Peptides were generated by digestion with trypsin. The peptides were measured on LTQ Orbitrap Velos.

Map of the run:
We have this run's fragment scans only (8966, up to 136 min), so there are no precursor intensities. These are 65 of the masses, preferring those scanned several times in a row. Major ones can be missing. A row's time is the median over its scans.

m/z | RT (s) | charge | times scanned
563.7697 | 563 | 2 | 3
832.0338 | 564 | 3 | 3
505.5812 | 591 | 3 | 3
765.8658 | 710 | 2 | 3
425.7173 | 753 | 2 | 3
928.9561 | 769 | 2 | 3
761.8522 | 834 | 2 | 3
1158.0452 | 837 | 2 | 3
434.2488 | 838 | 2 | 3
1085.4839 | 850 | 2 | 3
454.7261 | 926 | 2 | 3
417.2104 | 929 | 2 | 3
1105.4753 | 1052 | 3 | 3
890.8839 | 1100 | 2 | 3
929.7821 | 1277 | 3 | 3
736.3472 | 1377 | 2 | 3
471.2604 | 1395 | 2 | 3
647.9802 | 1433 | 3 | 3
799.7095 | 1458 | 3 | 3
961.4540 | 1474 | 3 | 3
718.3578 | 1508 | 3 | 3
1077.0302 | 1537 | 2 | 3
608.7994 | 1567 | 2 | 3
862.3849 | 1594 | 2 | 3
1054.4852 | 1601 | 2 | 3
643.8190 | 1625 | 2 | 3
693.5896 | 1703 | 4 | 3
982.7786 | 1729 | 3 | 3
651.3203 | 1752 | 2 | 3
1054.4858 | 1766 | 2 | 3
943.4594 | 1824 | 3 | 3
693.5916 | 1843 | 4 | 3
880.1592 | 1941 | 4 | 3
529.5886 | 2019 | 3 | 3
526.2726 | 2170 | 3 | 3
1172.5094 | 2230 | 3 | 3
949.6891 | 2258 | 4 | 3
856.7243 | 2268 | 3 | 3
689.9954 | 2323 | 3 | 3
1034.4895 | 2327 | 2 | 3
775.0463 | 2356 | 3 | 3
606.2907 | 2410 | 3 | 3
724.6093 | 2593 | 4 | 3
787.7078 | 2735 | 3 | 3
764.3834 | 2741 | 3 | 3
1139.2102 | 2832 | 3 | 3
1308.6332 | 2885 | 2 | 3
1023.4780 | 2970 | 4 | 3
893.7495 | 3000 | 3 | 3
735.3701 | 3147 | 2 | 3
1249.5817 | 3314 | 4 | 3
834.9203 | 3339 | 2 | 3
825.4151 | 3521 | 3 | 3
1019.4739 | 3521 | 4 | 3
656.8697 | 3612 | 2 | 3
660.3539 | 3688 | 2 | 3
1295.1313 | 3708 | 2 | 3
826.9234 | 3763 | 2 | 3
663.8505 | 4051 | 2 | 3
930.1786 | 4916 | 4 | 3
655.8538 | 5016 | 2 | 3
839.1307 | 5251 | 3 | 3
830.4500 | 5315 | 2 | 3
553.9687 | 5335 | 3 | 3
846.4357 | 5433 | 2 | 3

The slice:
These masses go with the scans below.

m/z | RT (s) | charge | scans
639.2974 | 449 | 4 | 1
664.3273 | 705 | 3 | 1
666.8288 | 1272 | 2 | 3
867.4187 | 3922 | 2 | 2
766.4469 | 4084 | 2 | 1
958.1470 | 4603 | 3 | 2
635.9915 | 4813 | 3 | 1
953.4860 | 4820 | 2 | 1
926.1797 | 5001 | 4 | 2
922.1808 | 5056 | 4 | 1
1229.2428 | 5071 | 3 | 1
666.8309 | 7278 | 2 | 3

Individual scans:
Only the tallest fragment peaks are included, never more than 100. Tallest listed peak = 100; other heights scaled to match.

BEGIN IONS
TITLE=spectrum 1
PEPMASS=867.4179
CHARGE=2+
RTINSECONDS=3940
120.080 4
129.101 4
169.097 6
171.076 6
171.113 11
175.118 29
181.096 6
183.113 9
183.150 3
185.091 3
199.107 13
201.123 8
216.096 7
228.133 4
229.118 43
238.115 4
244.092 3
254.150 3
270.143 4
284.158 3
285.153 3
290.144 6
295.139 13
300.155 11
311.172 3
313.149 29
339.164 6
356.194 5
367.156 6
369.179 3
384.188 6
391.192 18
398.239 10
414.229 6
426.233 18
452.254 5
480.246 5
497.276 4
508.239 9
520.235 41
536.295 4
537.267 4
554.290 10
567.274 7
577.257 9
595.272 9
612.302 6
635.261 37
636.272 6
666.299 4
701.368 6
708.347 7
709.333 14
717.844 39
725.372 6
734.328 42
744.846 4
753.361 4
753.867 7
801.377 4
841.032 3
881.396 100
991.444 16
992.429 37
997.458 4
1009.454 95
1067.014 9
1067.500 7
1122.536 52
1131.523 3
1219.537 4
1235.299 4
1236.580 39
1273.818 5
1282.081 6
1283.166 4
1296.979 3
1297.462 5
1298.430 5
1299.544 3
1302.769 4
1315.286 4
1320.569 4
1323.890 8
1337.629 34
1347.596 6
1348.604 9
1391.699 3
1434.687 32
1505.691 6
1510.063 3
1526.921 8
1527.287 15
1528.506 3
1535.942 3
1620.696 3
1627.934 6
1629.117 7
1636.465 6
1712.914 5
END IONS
Fragment assignments:
mz,ion
175.118,y1 +R
290.144,y2 +D
391.192,y3 +T
520.235,y4 +E
635.261,y5 +N[Deamidated]
734.328,y6 +V
881.396,y7 +F
1009.454,y8 +Q
1122.536,y9 +L
1236.580,y10 +N
1337.629,y11 +T
1434.687,y12 +P
717.844,y12++
753.361,y13++ +A
229.118,b2 +LD
300.155,b3 +A
612.302,b6 +PTN
991.444,y8-H2O
992.429,y8-NH3
709.333,y12-NH3++
744.846,y13-NH3++
480.246,b5-H2O
595.272,b6-NH3
708.347,b7-NH3
201.123,a2
169.097,int. AP
171.113,int. PT-CO
181.096,int. PT-H2O
199.107,int. PT
216.096,int. TN
228.133,int. NL
270.143,int. APT
295.139,int. PTN-H2O
313.149,int. PTN
356.194,int. NLQ
384.188,int. APTN
426.233,int. PTNL
554.290,int. PTNLQ
120.080,Imm-F
753.867,y13++ iso1
Assignment: LDAPTNLQFVN[Deamidated]ETDR
ID confidence: 99%

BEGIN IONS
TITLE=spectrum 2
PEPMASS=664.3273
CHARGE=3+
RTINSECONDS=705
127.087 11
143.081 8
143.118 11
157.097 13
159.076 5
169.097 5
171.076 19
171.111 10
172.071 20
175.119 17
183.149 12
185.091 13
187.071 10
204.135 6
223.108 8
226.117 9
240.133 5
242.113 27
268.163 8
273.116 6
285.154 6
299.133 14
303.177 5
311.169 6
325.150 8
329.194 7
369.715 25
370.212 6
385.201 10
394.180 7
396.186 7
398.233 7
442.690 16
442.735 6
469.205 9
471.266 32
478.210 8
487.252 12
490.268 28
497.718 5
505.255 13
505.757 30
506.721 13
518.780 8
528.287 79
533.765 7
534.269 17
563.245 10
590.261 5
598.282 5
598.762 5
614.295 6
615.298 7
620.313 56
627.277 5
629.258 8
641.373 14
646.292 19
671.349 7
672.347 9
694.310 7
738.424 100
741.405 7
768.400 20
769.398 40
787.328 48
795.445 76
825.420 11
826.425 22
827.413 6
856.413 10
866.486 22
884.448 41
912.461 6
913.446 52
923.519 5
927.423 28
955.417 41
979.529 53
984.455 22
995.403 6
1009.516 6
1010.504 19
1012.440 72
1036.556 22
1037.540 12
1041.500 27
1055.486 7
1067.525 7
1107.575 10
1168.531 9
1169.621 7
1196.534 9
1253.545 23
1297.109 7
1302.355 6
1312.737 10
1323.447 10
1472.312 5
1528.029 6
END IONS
Fragment assignments:
mz,ion
175.119,y1 +R
303.177,y3 +GA
471.266,y5 +PA
528.287,y6 +G
641.373,y7 +I
738.424,y8 +P
369.715,y8++
795.445,y9 +G
398.233,y9++
866.486,y10 +A
979.529,y11 +P[Oxidation]
490.268,y11++
1036.556,y12 +G
518.780,y12++
1107.575,y13 +A
172.071,b2 +NG
629.258,b6
787.328,b8 +TG
442.690,b9++ +P
955.417,b10 +A
478.210,b10++
1012.440,b11 +G
506.721,b11++
563.245,b12++ +P[Oxidation]
1196.534,b13 +A
598.762,b13++
1253.545,b14 +G
627.277,b14++
469.205,b10-H2O++
995.403,b11-NH3
497.718,b11-H2O++
590.261,b13-NH3++
927.423,a10
1168.531,a13
143.081,int. GP[Oxidation]-CO
143.118,int. IG-CO
157.097,int. P[Oxidation]A-CO
159.076,int. TG
169.097,int. PA
171.076,int. GP[Oxidation]
171.111,int. IG
185.091,int. P[Oxidation]A
187.071,int. GE
226.117,int. GPA
242.113,int. AGP[Oxidation]
268.163,int. GPI
299.133,int. GP[Oxidation]AG
Assignment: NGDRGETGPAGP[Oxidation]AGPIGPAGAR
ID confidence: 90%

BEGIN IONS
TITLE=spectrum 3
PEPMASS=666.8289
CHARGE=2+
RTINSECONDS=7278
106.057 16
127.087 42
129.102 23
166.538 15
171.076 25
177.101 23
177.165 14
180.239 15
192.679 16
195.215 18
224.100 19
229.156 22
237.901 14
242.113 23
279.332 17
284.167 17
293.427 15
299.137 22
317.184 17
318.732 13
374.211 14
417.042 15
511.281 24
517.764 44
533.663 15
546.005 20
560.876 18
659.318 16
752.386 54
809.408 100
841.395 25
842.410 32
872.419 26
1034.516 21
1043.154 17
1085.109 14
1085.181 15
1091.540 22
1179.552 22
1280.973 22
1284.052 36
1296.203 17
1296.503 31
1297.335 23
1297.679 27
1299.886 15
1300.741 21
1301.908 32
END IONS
Fragment assignments:
mz,ion
511.281,y5
752.386,y8 +PSG
809.408,y9 +G
1034.516,y11 +PQ
517.764,y11++
1091.540,y12 +G
242.113,b3 +GPS
299.137,b4 +G
129.102,y1-H2O
224.100,b3-H2O
127.087,a2
Assignment: GPSGPQGPSGPP[Oxidation]GPK
ID confidence: 35%
Could also be: none of these, 65%

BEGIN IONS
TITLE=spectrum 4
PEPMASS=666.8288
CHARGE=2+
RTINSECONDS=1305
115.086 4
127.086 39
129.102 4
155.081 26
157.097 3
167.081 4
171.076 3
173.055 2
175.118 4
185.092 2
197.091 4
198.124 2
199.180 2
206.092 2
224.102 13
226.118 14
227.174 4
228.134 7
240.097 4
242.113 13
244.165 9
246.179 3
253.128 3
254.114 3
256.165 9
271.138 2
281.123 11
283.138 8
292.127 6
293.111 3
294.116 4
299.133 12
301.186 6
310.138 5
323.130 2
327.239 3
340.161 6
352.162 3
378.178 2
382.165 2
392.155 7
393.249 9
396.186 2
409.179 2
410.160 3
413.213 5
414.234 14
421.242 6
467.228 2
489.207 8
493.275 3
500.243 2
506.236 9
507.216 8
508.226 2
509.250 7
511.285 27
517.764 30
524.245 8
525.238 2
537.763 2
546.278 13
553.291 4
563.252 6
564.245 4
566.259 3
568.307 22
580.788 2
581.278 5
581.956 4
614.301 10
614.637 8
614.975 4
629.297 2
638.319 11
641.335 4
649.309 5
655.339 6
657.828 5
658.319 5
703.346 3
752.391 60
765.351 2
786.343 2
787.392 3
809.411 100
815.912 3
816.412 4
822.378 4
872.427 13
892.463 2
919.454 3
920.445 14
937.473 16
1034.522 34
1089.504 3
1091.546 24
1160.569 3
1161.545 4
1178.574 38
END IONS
Fragment assignments:
mz,ion
244.165,y2 +PK
301.186,y3 +G
414.234,y4 +P[Oxidation]
511.285,y5 +P
568.307,y6 +G
655.339,y7 +S
752.391,y8 +P
809.411,y9 +G
937.473,y10 +Q
1034.522,y11 +P
517.764,y11++
1091.546,y12 +G
546.278,y12++
1178.574,y13 +S
638.319,y14++ +P
155.081,b2 +GP
242.113,b3 +S
299.133,b4 +G
396.186,b5 +P
524.245,b6 +Q
765.351,b9 +GPS
822.378,b10 +G
1089.504,b13 +PP[Oxidation]G
129.102,y1-H2O
919.454,y10-H2O
920.445,y10-NH3
509.250,y11-NH3++
537.763,y12-NH3++
1160.569,y13-H2O
1161.545,y13-NH3
580.788,y13-H2O++
224.102,b3-H2O
281.123,b4-H2O
378.178,b5-H2O
506.236,b6-H2O
507.216,b6-NH3
563.252,b7-H2O
564.245,b7-NH3
127.086,a2
271.138,a4
657.828,parent-H2O++
658.319,parent-NH3++
157.097,int. PS-CO
167.081,int. PS-H2O
171.076,int. P[Oxidation]G
185.092,int. PS
198.124,int. PQ-CO
226.118,int. PQ
283.138,int. GPQ
340.161,int. GPQG
Assignment: GPSGPQGPSGPP[Oxidation]GPK
ID confidence: 90%

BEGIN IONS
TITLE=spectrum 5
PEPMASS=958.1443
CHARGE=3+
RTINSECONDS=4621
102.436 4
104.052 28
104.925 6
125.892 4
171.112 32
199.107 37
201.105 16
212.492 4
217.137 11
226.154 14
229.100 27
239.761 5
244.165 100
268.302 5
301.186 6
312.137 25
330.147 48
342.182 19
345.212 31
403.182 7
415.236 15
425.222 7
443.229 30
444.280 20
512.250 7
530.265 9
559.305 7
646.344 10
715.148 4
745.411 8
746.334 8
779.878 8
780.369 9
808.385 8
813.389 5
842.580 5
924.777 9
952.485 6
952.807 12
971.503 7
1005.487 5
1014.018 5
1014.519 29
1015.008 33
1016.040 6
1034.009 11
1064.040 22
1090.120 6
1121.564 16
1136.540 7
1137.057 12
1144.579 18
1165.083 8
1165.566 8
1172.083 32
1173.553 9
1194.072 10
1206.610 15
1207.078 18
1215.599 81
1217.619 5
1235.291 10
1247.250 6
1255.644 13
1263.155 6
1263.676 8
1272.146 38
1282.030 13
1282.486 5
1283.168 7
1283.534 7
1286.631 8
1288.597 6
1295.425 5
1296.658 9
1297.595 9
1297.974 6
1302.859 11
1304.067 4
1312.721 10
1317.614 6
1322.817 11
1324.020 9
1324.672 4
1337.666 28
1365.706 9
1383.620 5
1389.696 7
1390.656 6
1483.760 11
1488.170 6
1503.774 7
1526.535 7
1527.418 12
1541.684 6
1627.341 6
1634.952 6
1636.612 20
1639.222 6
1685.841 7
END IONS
Fragment assignments:
mz,ion
244.165,y2 +PK
345.212,y3 +T
444.280,y4 +V
559.305,y5 +D
646.344,y6 +S
745.411,y7 +V
1144.579,y11
1483.760,y14 +PEI
1014.519,y19++
1064.040,y20++ +V
1121.564,y21++ +D
1172.083,y22++ +T
1215.599,y23++ +S
1272.146,y24++ +L
1337.666,y25++ +M
199.107,b2 +TP
330.147,b3 +M
443.229,b4 +L
530.265,b5 +S
746.334,b7 +TD
808.385,b15++
226.154,y2-H2O
1206.610,y23-H2O++
1207.078,y23-NH3++
1263.155,y24-H2O++
312.137,b3-H2O
425.222,b4-H2O
512.250,b5-H2O
171.112,a2
415.236,a4
201.105,int. PM-CO
229.100,int. PM
342.182,int. PML
403.182,int. STDV
104.052,Imm-M
Assignment: TPMLSTDVSTAREPEIGNLN[Deamidated]VSDVTPK
ID confidence: 50%
Could also be: TPMLSTDVSTAREPEIGN[Deamidated]LNVSDVTPK, 45%

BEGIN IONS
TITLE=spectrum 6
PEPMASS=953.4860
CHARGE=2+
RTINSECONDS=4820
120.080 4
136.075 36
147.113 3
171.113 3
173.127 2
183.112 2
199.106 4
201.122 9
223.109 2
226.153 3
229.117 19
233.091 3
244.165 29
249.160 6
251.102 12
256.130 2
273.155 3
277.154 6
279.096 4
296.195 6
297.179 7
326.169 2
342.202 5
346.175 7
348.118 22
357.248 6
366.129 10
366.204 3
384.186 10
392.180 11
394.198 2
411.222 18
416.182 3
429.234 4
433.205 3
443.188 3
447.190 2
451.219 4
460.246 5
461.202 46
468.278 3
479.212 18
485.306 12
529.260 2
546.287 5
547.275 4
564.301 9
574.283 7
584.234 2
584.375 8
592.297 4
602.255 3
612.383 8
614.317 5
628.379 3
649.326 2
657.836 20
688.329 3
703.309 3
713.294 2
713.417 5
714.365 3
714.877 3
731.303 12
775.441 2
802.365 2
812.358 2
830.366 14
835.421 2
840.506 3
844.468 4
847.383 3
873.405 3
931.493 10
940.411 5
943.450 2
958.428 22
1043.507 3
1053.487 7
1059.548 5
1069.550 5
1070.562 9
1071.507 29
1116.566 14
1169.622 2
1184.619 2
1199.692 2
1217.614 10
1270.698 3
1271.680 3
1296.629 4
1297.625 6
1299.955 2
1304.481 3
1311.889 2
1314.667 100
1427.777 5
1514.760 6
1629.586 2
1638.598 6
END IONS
Fragment assignments:
mz,ion
147.113,y1 +K
244.165,y2 +P
357.248,y3 +L
485.306,y4 +Q
584.375,y5 +V
713.417,y6 +E
931.493,y8 +SM
1059.548,y9 +Q
1116.566,y10 +G
1217.614,y11 +T
1314.667,y12 +P
657.836,y12++
229.117,b2 +LN[Deamidated]
392.180,b3 +Y
479.212,b4 +S
592.297,b5 +L
226.153,y2-H2O
468.278,y4-NH3
649.326,y12-NH3++
461.202,b4-H2O
574.283,b5-H2O
201.122,a2
451.219,a4
564.301,a5
171.113,int. PT-CO
199.106,int. PT
223.109,int. YS-CO
233.091,int. YS-H2O
251.102,int. YS
256.130,int. PTG
279.096,int. N[Deamidated]Y
348.118,int. SME
366.129,int. N[Deamidated]YS
384.186,int. PTGQ
447.190,int. SMEV
602.255,int. PTGQSM
136.075,Imm-Y
Assignment: LN[Deamidated]YSLPTGQSMEVQLPK
ID confidence: 98%

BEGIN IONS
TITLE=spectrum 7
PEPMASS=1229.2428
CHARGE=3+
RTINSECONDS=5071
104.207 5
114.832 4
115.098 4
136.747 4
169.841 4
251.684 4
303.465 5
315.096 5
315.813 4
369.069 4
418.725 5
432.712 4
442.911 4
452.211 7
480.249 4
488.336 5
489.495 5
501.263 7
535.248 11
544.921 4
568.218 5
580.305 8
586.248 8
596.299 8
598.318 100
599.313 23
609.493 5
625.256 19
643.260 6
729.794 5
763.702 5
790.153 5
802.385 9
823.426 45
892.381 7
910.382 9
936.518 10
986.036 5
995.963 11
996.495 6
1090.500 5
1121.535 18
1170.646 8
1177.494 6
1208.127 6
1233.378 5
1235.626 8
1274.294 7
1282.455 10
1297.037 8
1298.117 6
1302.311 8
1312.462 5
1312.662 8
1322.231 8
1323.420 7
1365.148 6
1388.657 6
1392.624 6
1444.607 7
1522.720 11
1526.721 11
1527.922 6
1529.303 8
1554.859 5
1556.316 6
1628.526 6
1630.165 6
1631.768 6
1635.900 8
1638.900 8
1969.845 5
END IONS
Fragment assignments:
mz,ion
501.263,y4
598.318,y5 +P
823.426,y7 +PQ
936.518,y8 +L
995.963,y18++
1121.535,y21++ +PPG
1388.657,y27++
586.248,b7
643.260,b8 +G
910.382,b11 +PP[Oxidation]G
1177.494,b14 +P[Oxidation]PG
1444.607,b17 +P[Oxidation]PG
580.305,y5-H2O
625.256,b8-H2O
892.381,b11-H2O
452.211,int. PPQE
535.248,int. PP[Oxidation]GP[Oxidation]PG
Assignment: TGDSGPAGPP[Oxidation]GP[Oxidation]PGP[Oxidation]PGPPGPPSGGYDFSFLPQPPQEK
ID confidence: 10%
Could also be: TGDSGPAGP[Oxidation]PGPP[Oxidation]GP[Oxidation]PGPPGPPSGGYDFSFLPQPPQEK, 10%; TGDSGPAGP[Oxidation]PGP[Oxidation]PGPP[Oxidation]GPPGPPSGGYDFSFLPQPPQEK, 10%; none of these, 70%

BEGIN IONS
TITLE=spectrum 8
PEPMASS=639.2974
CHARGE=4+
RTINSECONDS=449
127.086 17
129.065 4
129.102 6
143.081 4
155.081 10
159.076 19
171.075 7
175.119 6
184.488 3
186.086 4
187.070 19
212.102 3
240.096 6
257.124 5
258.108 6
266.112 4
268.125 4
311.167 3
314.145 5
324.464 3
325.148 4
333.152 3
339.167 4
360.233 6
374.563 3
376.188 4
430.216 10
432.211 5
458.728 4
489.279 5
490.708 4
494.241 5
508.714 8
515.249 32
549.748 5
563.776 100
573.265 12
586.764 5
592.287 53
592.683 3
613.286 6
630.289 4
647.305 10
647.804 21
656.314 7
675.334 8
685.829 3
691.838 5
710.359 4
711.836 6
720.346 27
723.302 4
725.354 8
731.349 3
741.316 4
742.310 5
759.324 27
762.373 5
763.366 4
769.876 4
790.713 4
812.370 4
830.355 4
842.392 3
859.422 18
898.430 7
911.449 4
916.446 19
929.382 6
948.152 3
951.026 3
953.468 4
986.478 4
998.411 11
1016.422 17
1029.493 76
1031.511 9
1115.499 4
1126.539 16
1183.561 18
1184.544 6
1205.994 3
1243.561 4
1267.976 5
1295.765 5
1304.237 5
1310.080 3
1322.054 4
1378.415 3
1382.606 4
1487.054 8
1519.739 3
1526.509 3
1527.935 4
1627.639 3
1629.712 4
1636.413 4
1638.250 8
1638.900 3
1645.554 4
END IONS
Fragment assignments:
mz,ion
175.119,y1 +R
360.233,y3 +GK
489.279,y4 +E
675.334,y6 +GE
762.373,y7 +S
859.422,y8 +P
430.216,y8++
916.446,y9 +G
458.728,y9++
1029.493,y10 +P[Oxidation]
515.249,y10++
1126.539,y11 +P
563.776,y11++
376.188,y11+++
1183.561,y12 +G
592.287,y12++
656.314,y13++ +Q
691.838,y14++ +A
720.346,y15++ +G
769.876,y16++ +V
898.430,y19++ +P[Oxidation]GS
1184.544,y25++
187.070,b2 +GE
573.265,b6
630.289,b7 +G
759.324,b8 +E
929.382,b10 +P[Oxidation]G
1016.422,b11 +S
508.714,b11++
1115.499,b12 +V
586.764,b13++ +G
1243.561,b14 +A
842.392,y8-NH3
647.305,y13-H2O++
647.804,y13-NH3++
711.836,y15-NH3++
741.316,b8-H2O
742.310,b8-NH3
998.411,b11-H2O
159.076,a2
127.086,int. GP-CO
129.065,int. GA
143.081,int. P[Oxidation]G-CO
155.081,int. GP
171.075,int. P[Oxidation]G
186.086,int. QG
240.096,int. P[Oxidation]GS-H2O
257.124,int. GAQ
258.108,int. P[Oxidation]GS
314.145,int. GAQG
325.148,int. GPP[Oxidation]G
Assignment: GESGNKGEP[Oxidation]GSVGAQGPP[Oxidation]GPSGEEGKR
ID confidence: 70%
Could also be: none of these, 30%

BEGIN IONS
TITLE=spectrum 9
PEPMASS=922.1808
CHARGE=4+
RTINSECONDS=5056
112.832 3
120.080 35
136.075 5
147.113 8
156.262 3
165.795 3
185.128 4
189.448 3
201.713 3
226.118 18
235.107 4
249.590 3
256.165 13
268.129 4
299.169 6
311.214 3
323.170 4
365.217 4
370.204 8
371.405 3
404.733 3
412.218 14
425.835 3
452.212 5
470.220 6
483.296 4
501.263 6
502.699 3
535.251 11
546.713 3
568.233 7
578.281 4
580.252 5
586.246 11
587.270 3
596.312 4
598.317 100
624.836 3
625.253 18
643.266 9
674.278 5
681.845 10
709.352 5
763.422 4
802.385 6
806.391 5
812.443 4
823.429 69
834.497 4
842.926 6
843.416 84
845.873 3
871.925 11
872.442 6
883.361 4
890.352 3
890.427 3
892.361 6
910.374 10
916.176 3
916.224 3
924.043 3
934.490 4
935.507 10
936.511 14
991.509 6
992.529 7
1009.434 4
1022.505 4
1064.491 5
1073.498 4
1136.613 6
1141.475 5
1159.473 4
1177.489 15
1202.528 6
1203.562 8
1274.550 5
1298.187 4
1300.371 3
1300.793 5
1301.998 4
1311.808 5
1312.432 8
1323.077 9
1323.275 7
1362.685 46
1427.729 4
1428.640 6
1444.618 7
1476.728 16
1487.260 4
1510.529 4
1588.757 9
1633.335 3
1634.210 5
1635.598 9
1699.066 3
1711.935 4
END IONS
Fragment assignments:
mz,ion
147.113,y1 +K
501.263,y4 +PQE
598.317,y5 +P
823.429,y7 +PQ
412.218,y7++
936.511,y8 +L
586.246,b7
643.266,b8 +G
910.374,b11 +P[Oxidation]PG
1177.489,b14 +PP[Oxidation]G
1274.550,b15 +P
1444.618,b17 +P[Oxidation]G
709.352,y6-NH3
806.391,y7-NH3
890.427,y16-NH3++
1064.491,y20-NH3++
568.233,b7-H2O
625.253,b8-H2O
226.118,int. GPA
268.129,int. GP[Oxidation]P
323.170,int. PQP
452.212,int. PPQE
535.251,int. P[Oxidation]PGPP[Oxidation]G
120.080,Imm-F
136.075,Imm-Y
Assignment: TGDSGPAGP[Oxidation]PGPP[Oxidation]GPP[Oxidation]GPPGPPSGGYDFSFLPQPPQEK
ID confidence: 15%
Could also be: TGDSGPAGPP[Oxidation]GP[Oxidation]PGPP[Oxidation]GPPGPPSGGYDFSFLPQPPQEK, 15%; none of these, 70%

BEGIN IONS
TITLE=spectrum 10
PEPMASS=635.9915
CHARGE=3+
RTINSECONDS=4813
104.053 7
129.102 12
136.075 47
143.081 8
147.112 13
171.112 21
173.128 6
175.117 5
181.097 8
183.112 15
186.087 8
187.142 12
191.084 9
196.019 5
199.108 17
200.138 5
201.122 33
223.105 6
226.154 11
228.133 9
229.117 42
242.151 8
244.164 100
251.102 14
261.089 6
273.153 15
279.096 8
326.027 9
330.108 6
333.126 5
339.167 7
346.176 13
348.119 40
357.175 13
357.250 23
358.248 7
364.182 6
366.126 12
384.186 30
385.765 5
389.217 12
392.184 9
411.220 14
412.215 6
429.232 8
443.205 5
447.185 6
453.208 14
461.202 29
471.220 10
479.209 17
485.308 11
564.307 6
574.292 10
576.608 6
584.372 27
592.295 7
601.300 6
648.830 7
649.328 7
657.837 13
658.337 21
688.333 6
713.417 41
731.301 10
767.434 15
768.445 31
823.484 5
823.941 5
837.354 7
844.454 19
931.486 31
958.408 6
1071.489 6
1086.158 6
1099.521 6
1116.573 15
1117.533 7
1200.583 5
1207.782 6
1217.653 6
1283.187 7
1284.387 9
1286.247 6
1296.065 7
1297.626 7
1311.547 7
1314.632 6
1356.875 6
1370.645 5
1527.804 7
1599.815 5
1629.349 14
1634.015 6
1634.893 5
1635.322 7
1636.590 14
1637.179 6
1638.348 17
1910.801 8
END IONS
The same neutral mass as scan 6, at another charge and at about the same time. Shared peaks include that scan's y2, y3, y4, y5, y6, y8, y10 and y12++.
Fragment assignments:
mz,ion
147.112,y1 +K
244.164,y2 +P
357.250,y3 +L
485.308,y4 +Q
584.372,y5 +V
713.417,y6 +E
844.454,y7 +M
931.486,y8 +S
1116.573,y10 +GQ
657.837,y12++ +PT
229.117,b2 +LN[Deamidated]
392.184,b3 +Y
479.209,b4 +S
592.295,b5 +L
129.102,y1-H2O
226.154,y2-H2O
1200.583,y11-NH3
1297.626,y12-NH3
648.830,y12-H2O++
649.328,y12-NH3++
461.202,b4-H2O
574.292,b5-H2O
201.122,a2
364.182,a3
171.112,int. PT-CO
181.097,int. PT-H2O
186.087,int. GQ
199.108,int. PT
200.138,int. VQ-CO
223.105,int. YS-CO
228.133,int. VQ
242.151,int. QL
251.102,int. YS
261.089,int. ME
279.096,int. N[Deamidated]Y
330.108,int. SME-H2O
339.167,int. EVQ-H2O
348.119,int. SME
357.175,int. EVQ
366.126,int. N[Deamidated]YS
384.186,int. PTGQ
447.185,int. SMEV
471.220,int. PTGQS
104.053,Imm-M
136.075,Imm-Y
Assignment: LN[Deamidated]YSLPTGQSMEVQLPK
ID confidence: 98%

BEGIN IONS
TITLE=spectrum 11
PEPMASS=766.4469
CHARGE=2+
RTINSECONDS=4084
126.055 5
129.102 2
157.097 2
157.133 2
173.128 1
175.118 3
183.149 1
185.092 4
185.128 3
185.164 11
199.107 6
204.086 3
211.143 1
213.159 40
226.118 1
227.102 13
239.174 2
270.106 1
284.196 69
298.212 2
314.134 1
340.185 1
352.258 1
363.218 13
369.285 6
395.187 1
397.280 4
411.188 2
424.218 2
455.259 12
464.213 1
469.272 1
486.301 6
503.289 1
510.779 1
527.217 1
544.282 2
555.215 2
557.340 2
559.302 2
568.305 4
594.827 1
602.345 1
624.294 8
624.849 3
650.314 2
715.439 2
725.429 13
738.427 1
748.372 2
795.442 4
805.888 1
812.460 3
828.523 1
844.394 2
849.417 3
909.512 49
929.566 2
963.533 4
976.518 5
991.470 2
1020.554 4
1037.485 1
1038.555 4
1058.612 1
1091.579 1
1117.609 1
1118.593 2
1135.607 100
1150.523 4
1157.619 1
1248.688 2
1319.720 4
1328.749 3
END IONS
Fragment assignments:
mz,ion
175.118,y1 +R
486.301,y4 +PTL
557.340,y5 +A
725.429,y7 +PA
363.218,y7++
812.460,y8 +S
909.512,y9 +P
455.259,y9++
1038.555,y10 +E
1135.607,y11 +P
568.305,y11++
1248.688,y12 +L
624.849,y12++
1319.720,y13 +A
213.159,b2 +VL
284.196,b3 +A
397.280,b4 +L
469.272,y4-NH3
510.779,y10-H2O++
559.302,y11-H2O++
185.164,a2
369.285,a4
157.097,int. PS-CO
157.133,int. LA-CO
183.149,int. LP-CO
185.092,int. PS
185.128,int. LA
199.107,int. PT
211.143,int. LP
227.102,int. PE
298.212,int. LAL
314.134,int. EPS
340.185,int. LPE
411.188,int. PEPS
424.218,int. PSPAA
Assignment: VLALPEPSPAAPTLR
ID confidence: 99%

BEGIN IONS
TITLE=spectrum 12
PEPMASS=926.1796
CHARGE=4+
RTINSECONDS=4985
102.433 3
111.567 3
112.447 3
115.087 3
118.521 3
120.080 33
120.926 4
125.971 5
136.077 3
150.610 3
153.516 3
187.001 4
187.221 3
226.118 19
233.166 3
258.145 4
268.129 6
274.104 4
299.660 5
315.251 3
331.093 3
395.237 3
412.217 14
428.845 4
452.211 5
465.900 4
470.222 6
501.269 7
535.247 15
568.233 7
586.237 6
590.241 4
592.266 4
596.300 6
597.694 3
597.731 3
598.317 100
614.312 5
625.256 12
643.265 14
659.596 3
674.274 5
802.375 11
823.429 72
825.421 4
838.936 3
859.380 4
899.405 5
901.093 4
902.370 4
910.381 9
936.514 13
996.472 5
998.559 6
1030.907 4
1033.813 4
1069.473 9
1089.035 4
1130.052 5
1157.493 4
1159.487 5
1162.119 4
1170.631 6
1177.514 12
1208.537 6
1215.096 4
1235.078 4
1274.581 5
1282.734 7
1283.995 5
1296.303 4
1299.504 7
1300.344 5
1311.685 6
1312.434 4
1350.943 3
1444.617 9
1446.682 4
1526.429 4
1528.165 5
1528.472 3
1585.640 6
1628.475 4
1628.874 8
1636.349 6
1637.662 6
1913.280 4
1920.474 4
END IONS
Fragment assignments:
mz,ion
501.269,y4
598.317,y5 +P
299.660,y5++
823.429,y7 +PQ
412.217,y7++
936.514,y8 +L
1170.631,y10 +SF
274.104,b3 +TGD
586.237,b7
643.265,b8 +G
910.381,b11 +P[Oxidation]PG
1177.514,b14 +P[Oxidation]PG
1274.581,b15 +P
1444.617,b17 +P[Oxidation]G
258.145,y2-H2O
568.233,b7-H2O
625.256,b8-H2O
1159.487,b14-H2O
226.118,int. PQ
268.129,int. GP[Oxidation]P
452.211,int. PPQE
535.247,int. P[Oxidation]PGP[Oxidation]PG
120.080,Imm-F
136.077,Imm-Y
Assignment: TGDSGPAGP[Oxidation]PGP[Oxidation]PGPP[Oxidation]GPP[Oxidation]GPPSGGYDFSFLPQPPQEK
ID confidence: 10%
Could also be: TGDSGPAGP[Oxidation]PGPP[Oxidation]GPP[Oxidation]GP[Oxidation]PGPPSGGYDFSFLPQPPQEK, 10%; TGDSGPAGPP[Oxidation]GP[Oxidation]PGPP[Oxidation]GP[Oxidation]PGPPSGGYDFSFLPQPPQEK, 10%; none of these, 70%

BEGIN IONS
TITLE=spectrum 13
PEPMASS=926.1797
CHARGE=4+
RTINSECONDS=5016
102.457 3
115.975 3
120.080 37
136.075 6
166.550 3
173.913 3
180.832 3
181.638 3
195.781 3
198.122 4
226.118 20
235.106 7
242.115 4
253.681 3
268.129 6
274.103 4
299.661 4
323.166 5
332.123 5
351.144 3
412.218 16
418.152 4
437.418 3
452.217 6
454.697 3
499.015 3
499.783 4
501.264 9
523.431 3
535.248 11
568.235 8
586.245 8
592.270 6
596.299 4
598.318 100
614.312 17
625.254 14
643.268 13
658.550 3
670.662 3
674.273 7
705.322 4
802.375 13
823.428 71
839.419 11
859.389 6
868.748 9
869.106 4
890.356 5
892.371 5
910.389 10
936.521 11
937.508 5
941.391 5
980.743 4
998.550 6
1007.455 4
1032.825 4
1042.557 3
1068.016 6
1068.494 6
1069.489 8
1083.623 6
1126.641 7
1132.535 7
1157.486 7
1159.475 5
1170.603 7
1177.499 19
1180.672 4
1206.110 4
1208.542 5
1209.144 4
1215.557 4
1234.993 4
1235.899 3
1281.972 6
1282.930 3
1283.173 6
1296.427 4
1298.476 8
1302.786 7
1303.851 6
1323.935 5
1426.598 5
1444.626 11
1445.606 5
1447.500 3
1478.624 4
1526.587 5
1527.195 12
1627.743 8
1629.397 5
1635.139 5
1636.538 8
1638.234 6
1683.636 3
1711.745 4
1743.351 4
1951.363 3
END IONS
Fragment assignments:
mz,ion
501.264,y4
598.318,y5 +P
299.661,y5++
823.428,y7 +PQ
412.218,y7++
936.521,y8 +L
1170.603,y10 +SF
274.103,b3 +TGD
418.152,b5 +SG
586.245,b7 +PA
643.268,b8 +G
910.389,b11 +P[Oxidation]PG
1007.455,b12 +P
1177.499,b14 +P[Oxidation]G
1444.626,b17 +PP[Oxidation]G
1711.745,b20 +P[Oxidation]PG
568.235,b7-H2O
625.254,b8-H2O
892.371,b11-H2O
1426.598,b17-H2O
198.122,int. PQ-CO
226.118,int. PQ
235.106,int. FS
242.115,int. SGP
268.129,int. GP[Oxidation]P
535.248,int. P[Oxidation]PGPP[Oxidation]G
120.080,Imm-F
136.075,Imm-Y
Assignment: TGDSGPAGP[Oxidation]PGPP[Oxidation]GPP[Oxidation]GP[Oxidation]PGPPSGGYDFSFLPQPPQEK
ID confidence: 10%
Could also be: TGDSGPAGP[Oxidation]PGPP[Oxidation]GP[Oxidation]PGPP[Oxidation]GPPSGGYDFSFLPQPPQEK, 10%; TGDSGPAGPP[Oxidation]GPP[Oxidation]GP[Oxidation]PGP[Oxidation]PGPPSGGYDFSFLPQPPQEK, 10%; none of these, 70%

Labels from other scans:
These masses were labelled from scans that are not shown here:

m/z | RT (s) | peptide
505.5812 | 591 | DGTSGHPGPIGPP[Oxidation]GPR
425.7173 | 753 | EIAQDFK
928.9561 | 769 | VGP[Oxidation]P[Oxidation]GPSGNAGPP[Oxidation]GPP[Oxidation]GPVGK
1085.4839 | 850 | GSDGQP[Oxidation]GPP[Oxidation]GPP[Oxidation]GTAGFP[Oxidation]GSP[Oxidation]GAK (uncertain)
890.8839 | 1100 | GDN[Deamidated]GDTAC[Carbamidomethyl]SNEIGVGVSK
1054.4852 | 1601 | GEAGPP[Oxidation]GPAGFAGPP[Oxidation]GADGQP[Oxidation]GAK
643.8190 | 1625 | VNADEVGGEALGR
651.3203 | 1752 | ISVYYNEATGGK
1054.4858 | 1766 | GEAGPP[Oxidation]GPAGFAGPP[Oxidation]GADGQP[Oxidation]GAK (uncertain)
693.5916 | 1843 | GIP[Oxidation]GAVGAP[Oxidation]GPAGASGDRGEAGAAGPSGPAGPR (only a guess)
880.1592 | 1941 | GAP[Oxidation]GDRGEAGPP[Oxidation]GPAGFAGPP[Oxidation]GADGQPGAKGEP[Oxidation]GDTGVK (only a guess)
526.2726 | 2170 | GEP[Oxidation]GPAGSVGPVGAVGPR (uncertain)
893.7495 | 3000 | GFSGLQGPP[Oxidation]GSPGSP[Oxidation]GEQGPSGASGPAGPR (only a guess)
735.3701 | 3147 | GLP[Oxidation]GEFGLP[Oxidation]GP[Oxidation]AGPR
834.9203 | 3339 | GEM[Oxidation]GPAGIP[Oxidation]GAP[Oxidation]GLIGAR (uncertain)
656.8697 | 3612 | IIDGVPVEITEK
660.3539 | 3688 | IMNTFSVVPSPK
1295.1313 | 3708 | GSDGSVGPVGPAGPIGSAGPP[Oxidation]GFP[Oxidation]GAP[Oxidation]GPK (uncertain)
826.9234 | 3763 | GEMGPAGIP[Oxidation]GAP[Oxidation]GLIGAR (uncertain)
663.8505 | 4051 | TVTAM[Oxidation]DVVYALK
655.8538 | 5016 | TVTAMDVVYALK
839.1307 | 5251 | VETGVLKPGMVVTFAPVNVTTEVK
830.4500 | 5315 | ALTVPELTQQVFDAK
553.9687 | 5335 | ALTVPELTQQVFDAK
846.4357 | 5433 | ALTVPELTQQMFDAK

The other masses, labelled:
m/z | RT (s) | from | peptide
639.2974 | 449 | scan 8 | GESGNKGEP[Oxidation]GSVGAQGPP[Oxidation]GPSGEEGKR (uncertain)
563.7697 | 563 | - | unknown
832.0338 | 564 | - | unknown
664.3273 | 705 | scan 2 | NGDRGETGPAGP[Oxidation]AGPIGPAGAR
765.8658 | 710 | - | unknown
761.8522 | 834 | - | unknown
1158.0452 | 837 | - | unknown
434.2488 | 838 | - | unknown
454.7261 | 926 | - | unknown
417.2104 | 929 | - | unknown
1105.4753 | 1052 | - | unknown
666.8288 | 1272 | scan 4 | GPSGPQGPSGPP[Oxidation]GPK
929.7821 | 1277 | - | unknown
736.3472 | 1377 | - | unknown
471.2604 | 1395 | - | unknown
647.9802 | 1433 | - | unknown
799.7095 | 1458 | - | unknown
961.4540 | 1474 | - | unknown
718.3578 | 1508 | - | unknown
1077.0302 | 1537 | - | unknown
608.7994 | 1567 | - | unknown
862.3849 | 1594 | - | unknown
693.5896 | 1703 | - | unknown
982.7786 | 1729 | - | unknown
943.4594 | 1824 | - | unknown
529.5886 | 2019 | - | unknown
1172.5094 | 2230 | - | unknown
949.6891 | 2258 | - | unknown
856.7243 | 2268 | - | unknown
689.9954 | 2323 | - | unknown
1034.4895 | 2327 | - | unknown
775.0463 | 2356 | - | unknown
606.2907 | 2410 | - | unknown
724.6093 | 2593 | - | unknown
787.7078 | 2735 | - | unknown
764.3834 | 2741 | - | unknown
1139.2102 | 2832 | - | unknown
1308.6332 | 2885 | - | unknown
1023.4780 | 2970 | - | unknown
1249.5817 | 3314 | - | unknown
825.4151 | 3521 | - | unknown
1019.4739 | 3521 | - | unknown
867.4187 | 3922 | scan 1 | LDAPTNLQFVN[Deamidated]ETDR
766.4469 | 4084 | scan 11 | VLALPEPSPAAPTLR
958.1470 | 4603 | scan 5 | TPMLSTDVSTAREPEIGNLN[Deamidated]VSDVTPK (site uncertain)
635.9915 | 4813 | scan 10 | LN[Deamidated]YSLPTGQSMEVQLPK
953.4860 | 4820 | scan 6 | LN[Deamidated]YSLPTGQSMEVQLPK
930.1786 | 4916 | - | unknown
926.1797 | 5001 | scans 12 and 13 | TGDSGPAGP[Oxidation]PGPP[Oxidation]GPP[Oxidation]GP[Oxidation]PGPPSGGYDFSFLPQPPQEK (only a guess)
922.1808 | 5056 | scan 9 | TGDSGPAGP[Oxidation]PGPP[Oxidation]GPP[Oxidation]GPPGPPSGGYDFSFLPQPPQEK (only a guess)
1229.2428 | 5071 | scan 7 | TGDSGPAGPP[Oxidation]GP[Oxidation]PGP[Oxidation]PGPPGPPSGGYDFSFLPQPPQEK (only a guess)
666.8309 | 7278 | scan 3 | GPSGPQGPSGPP[Oxidation]GPK (only a guess)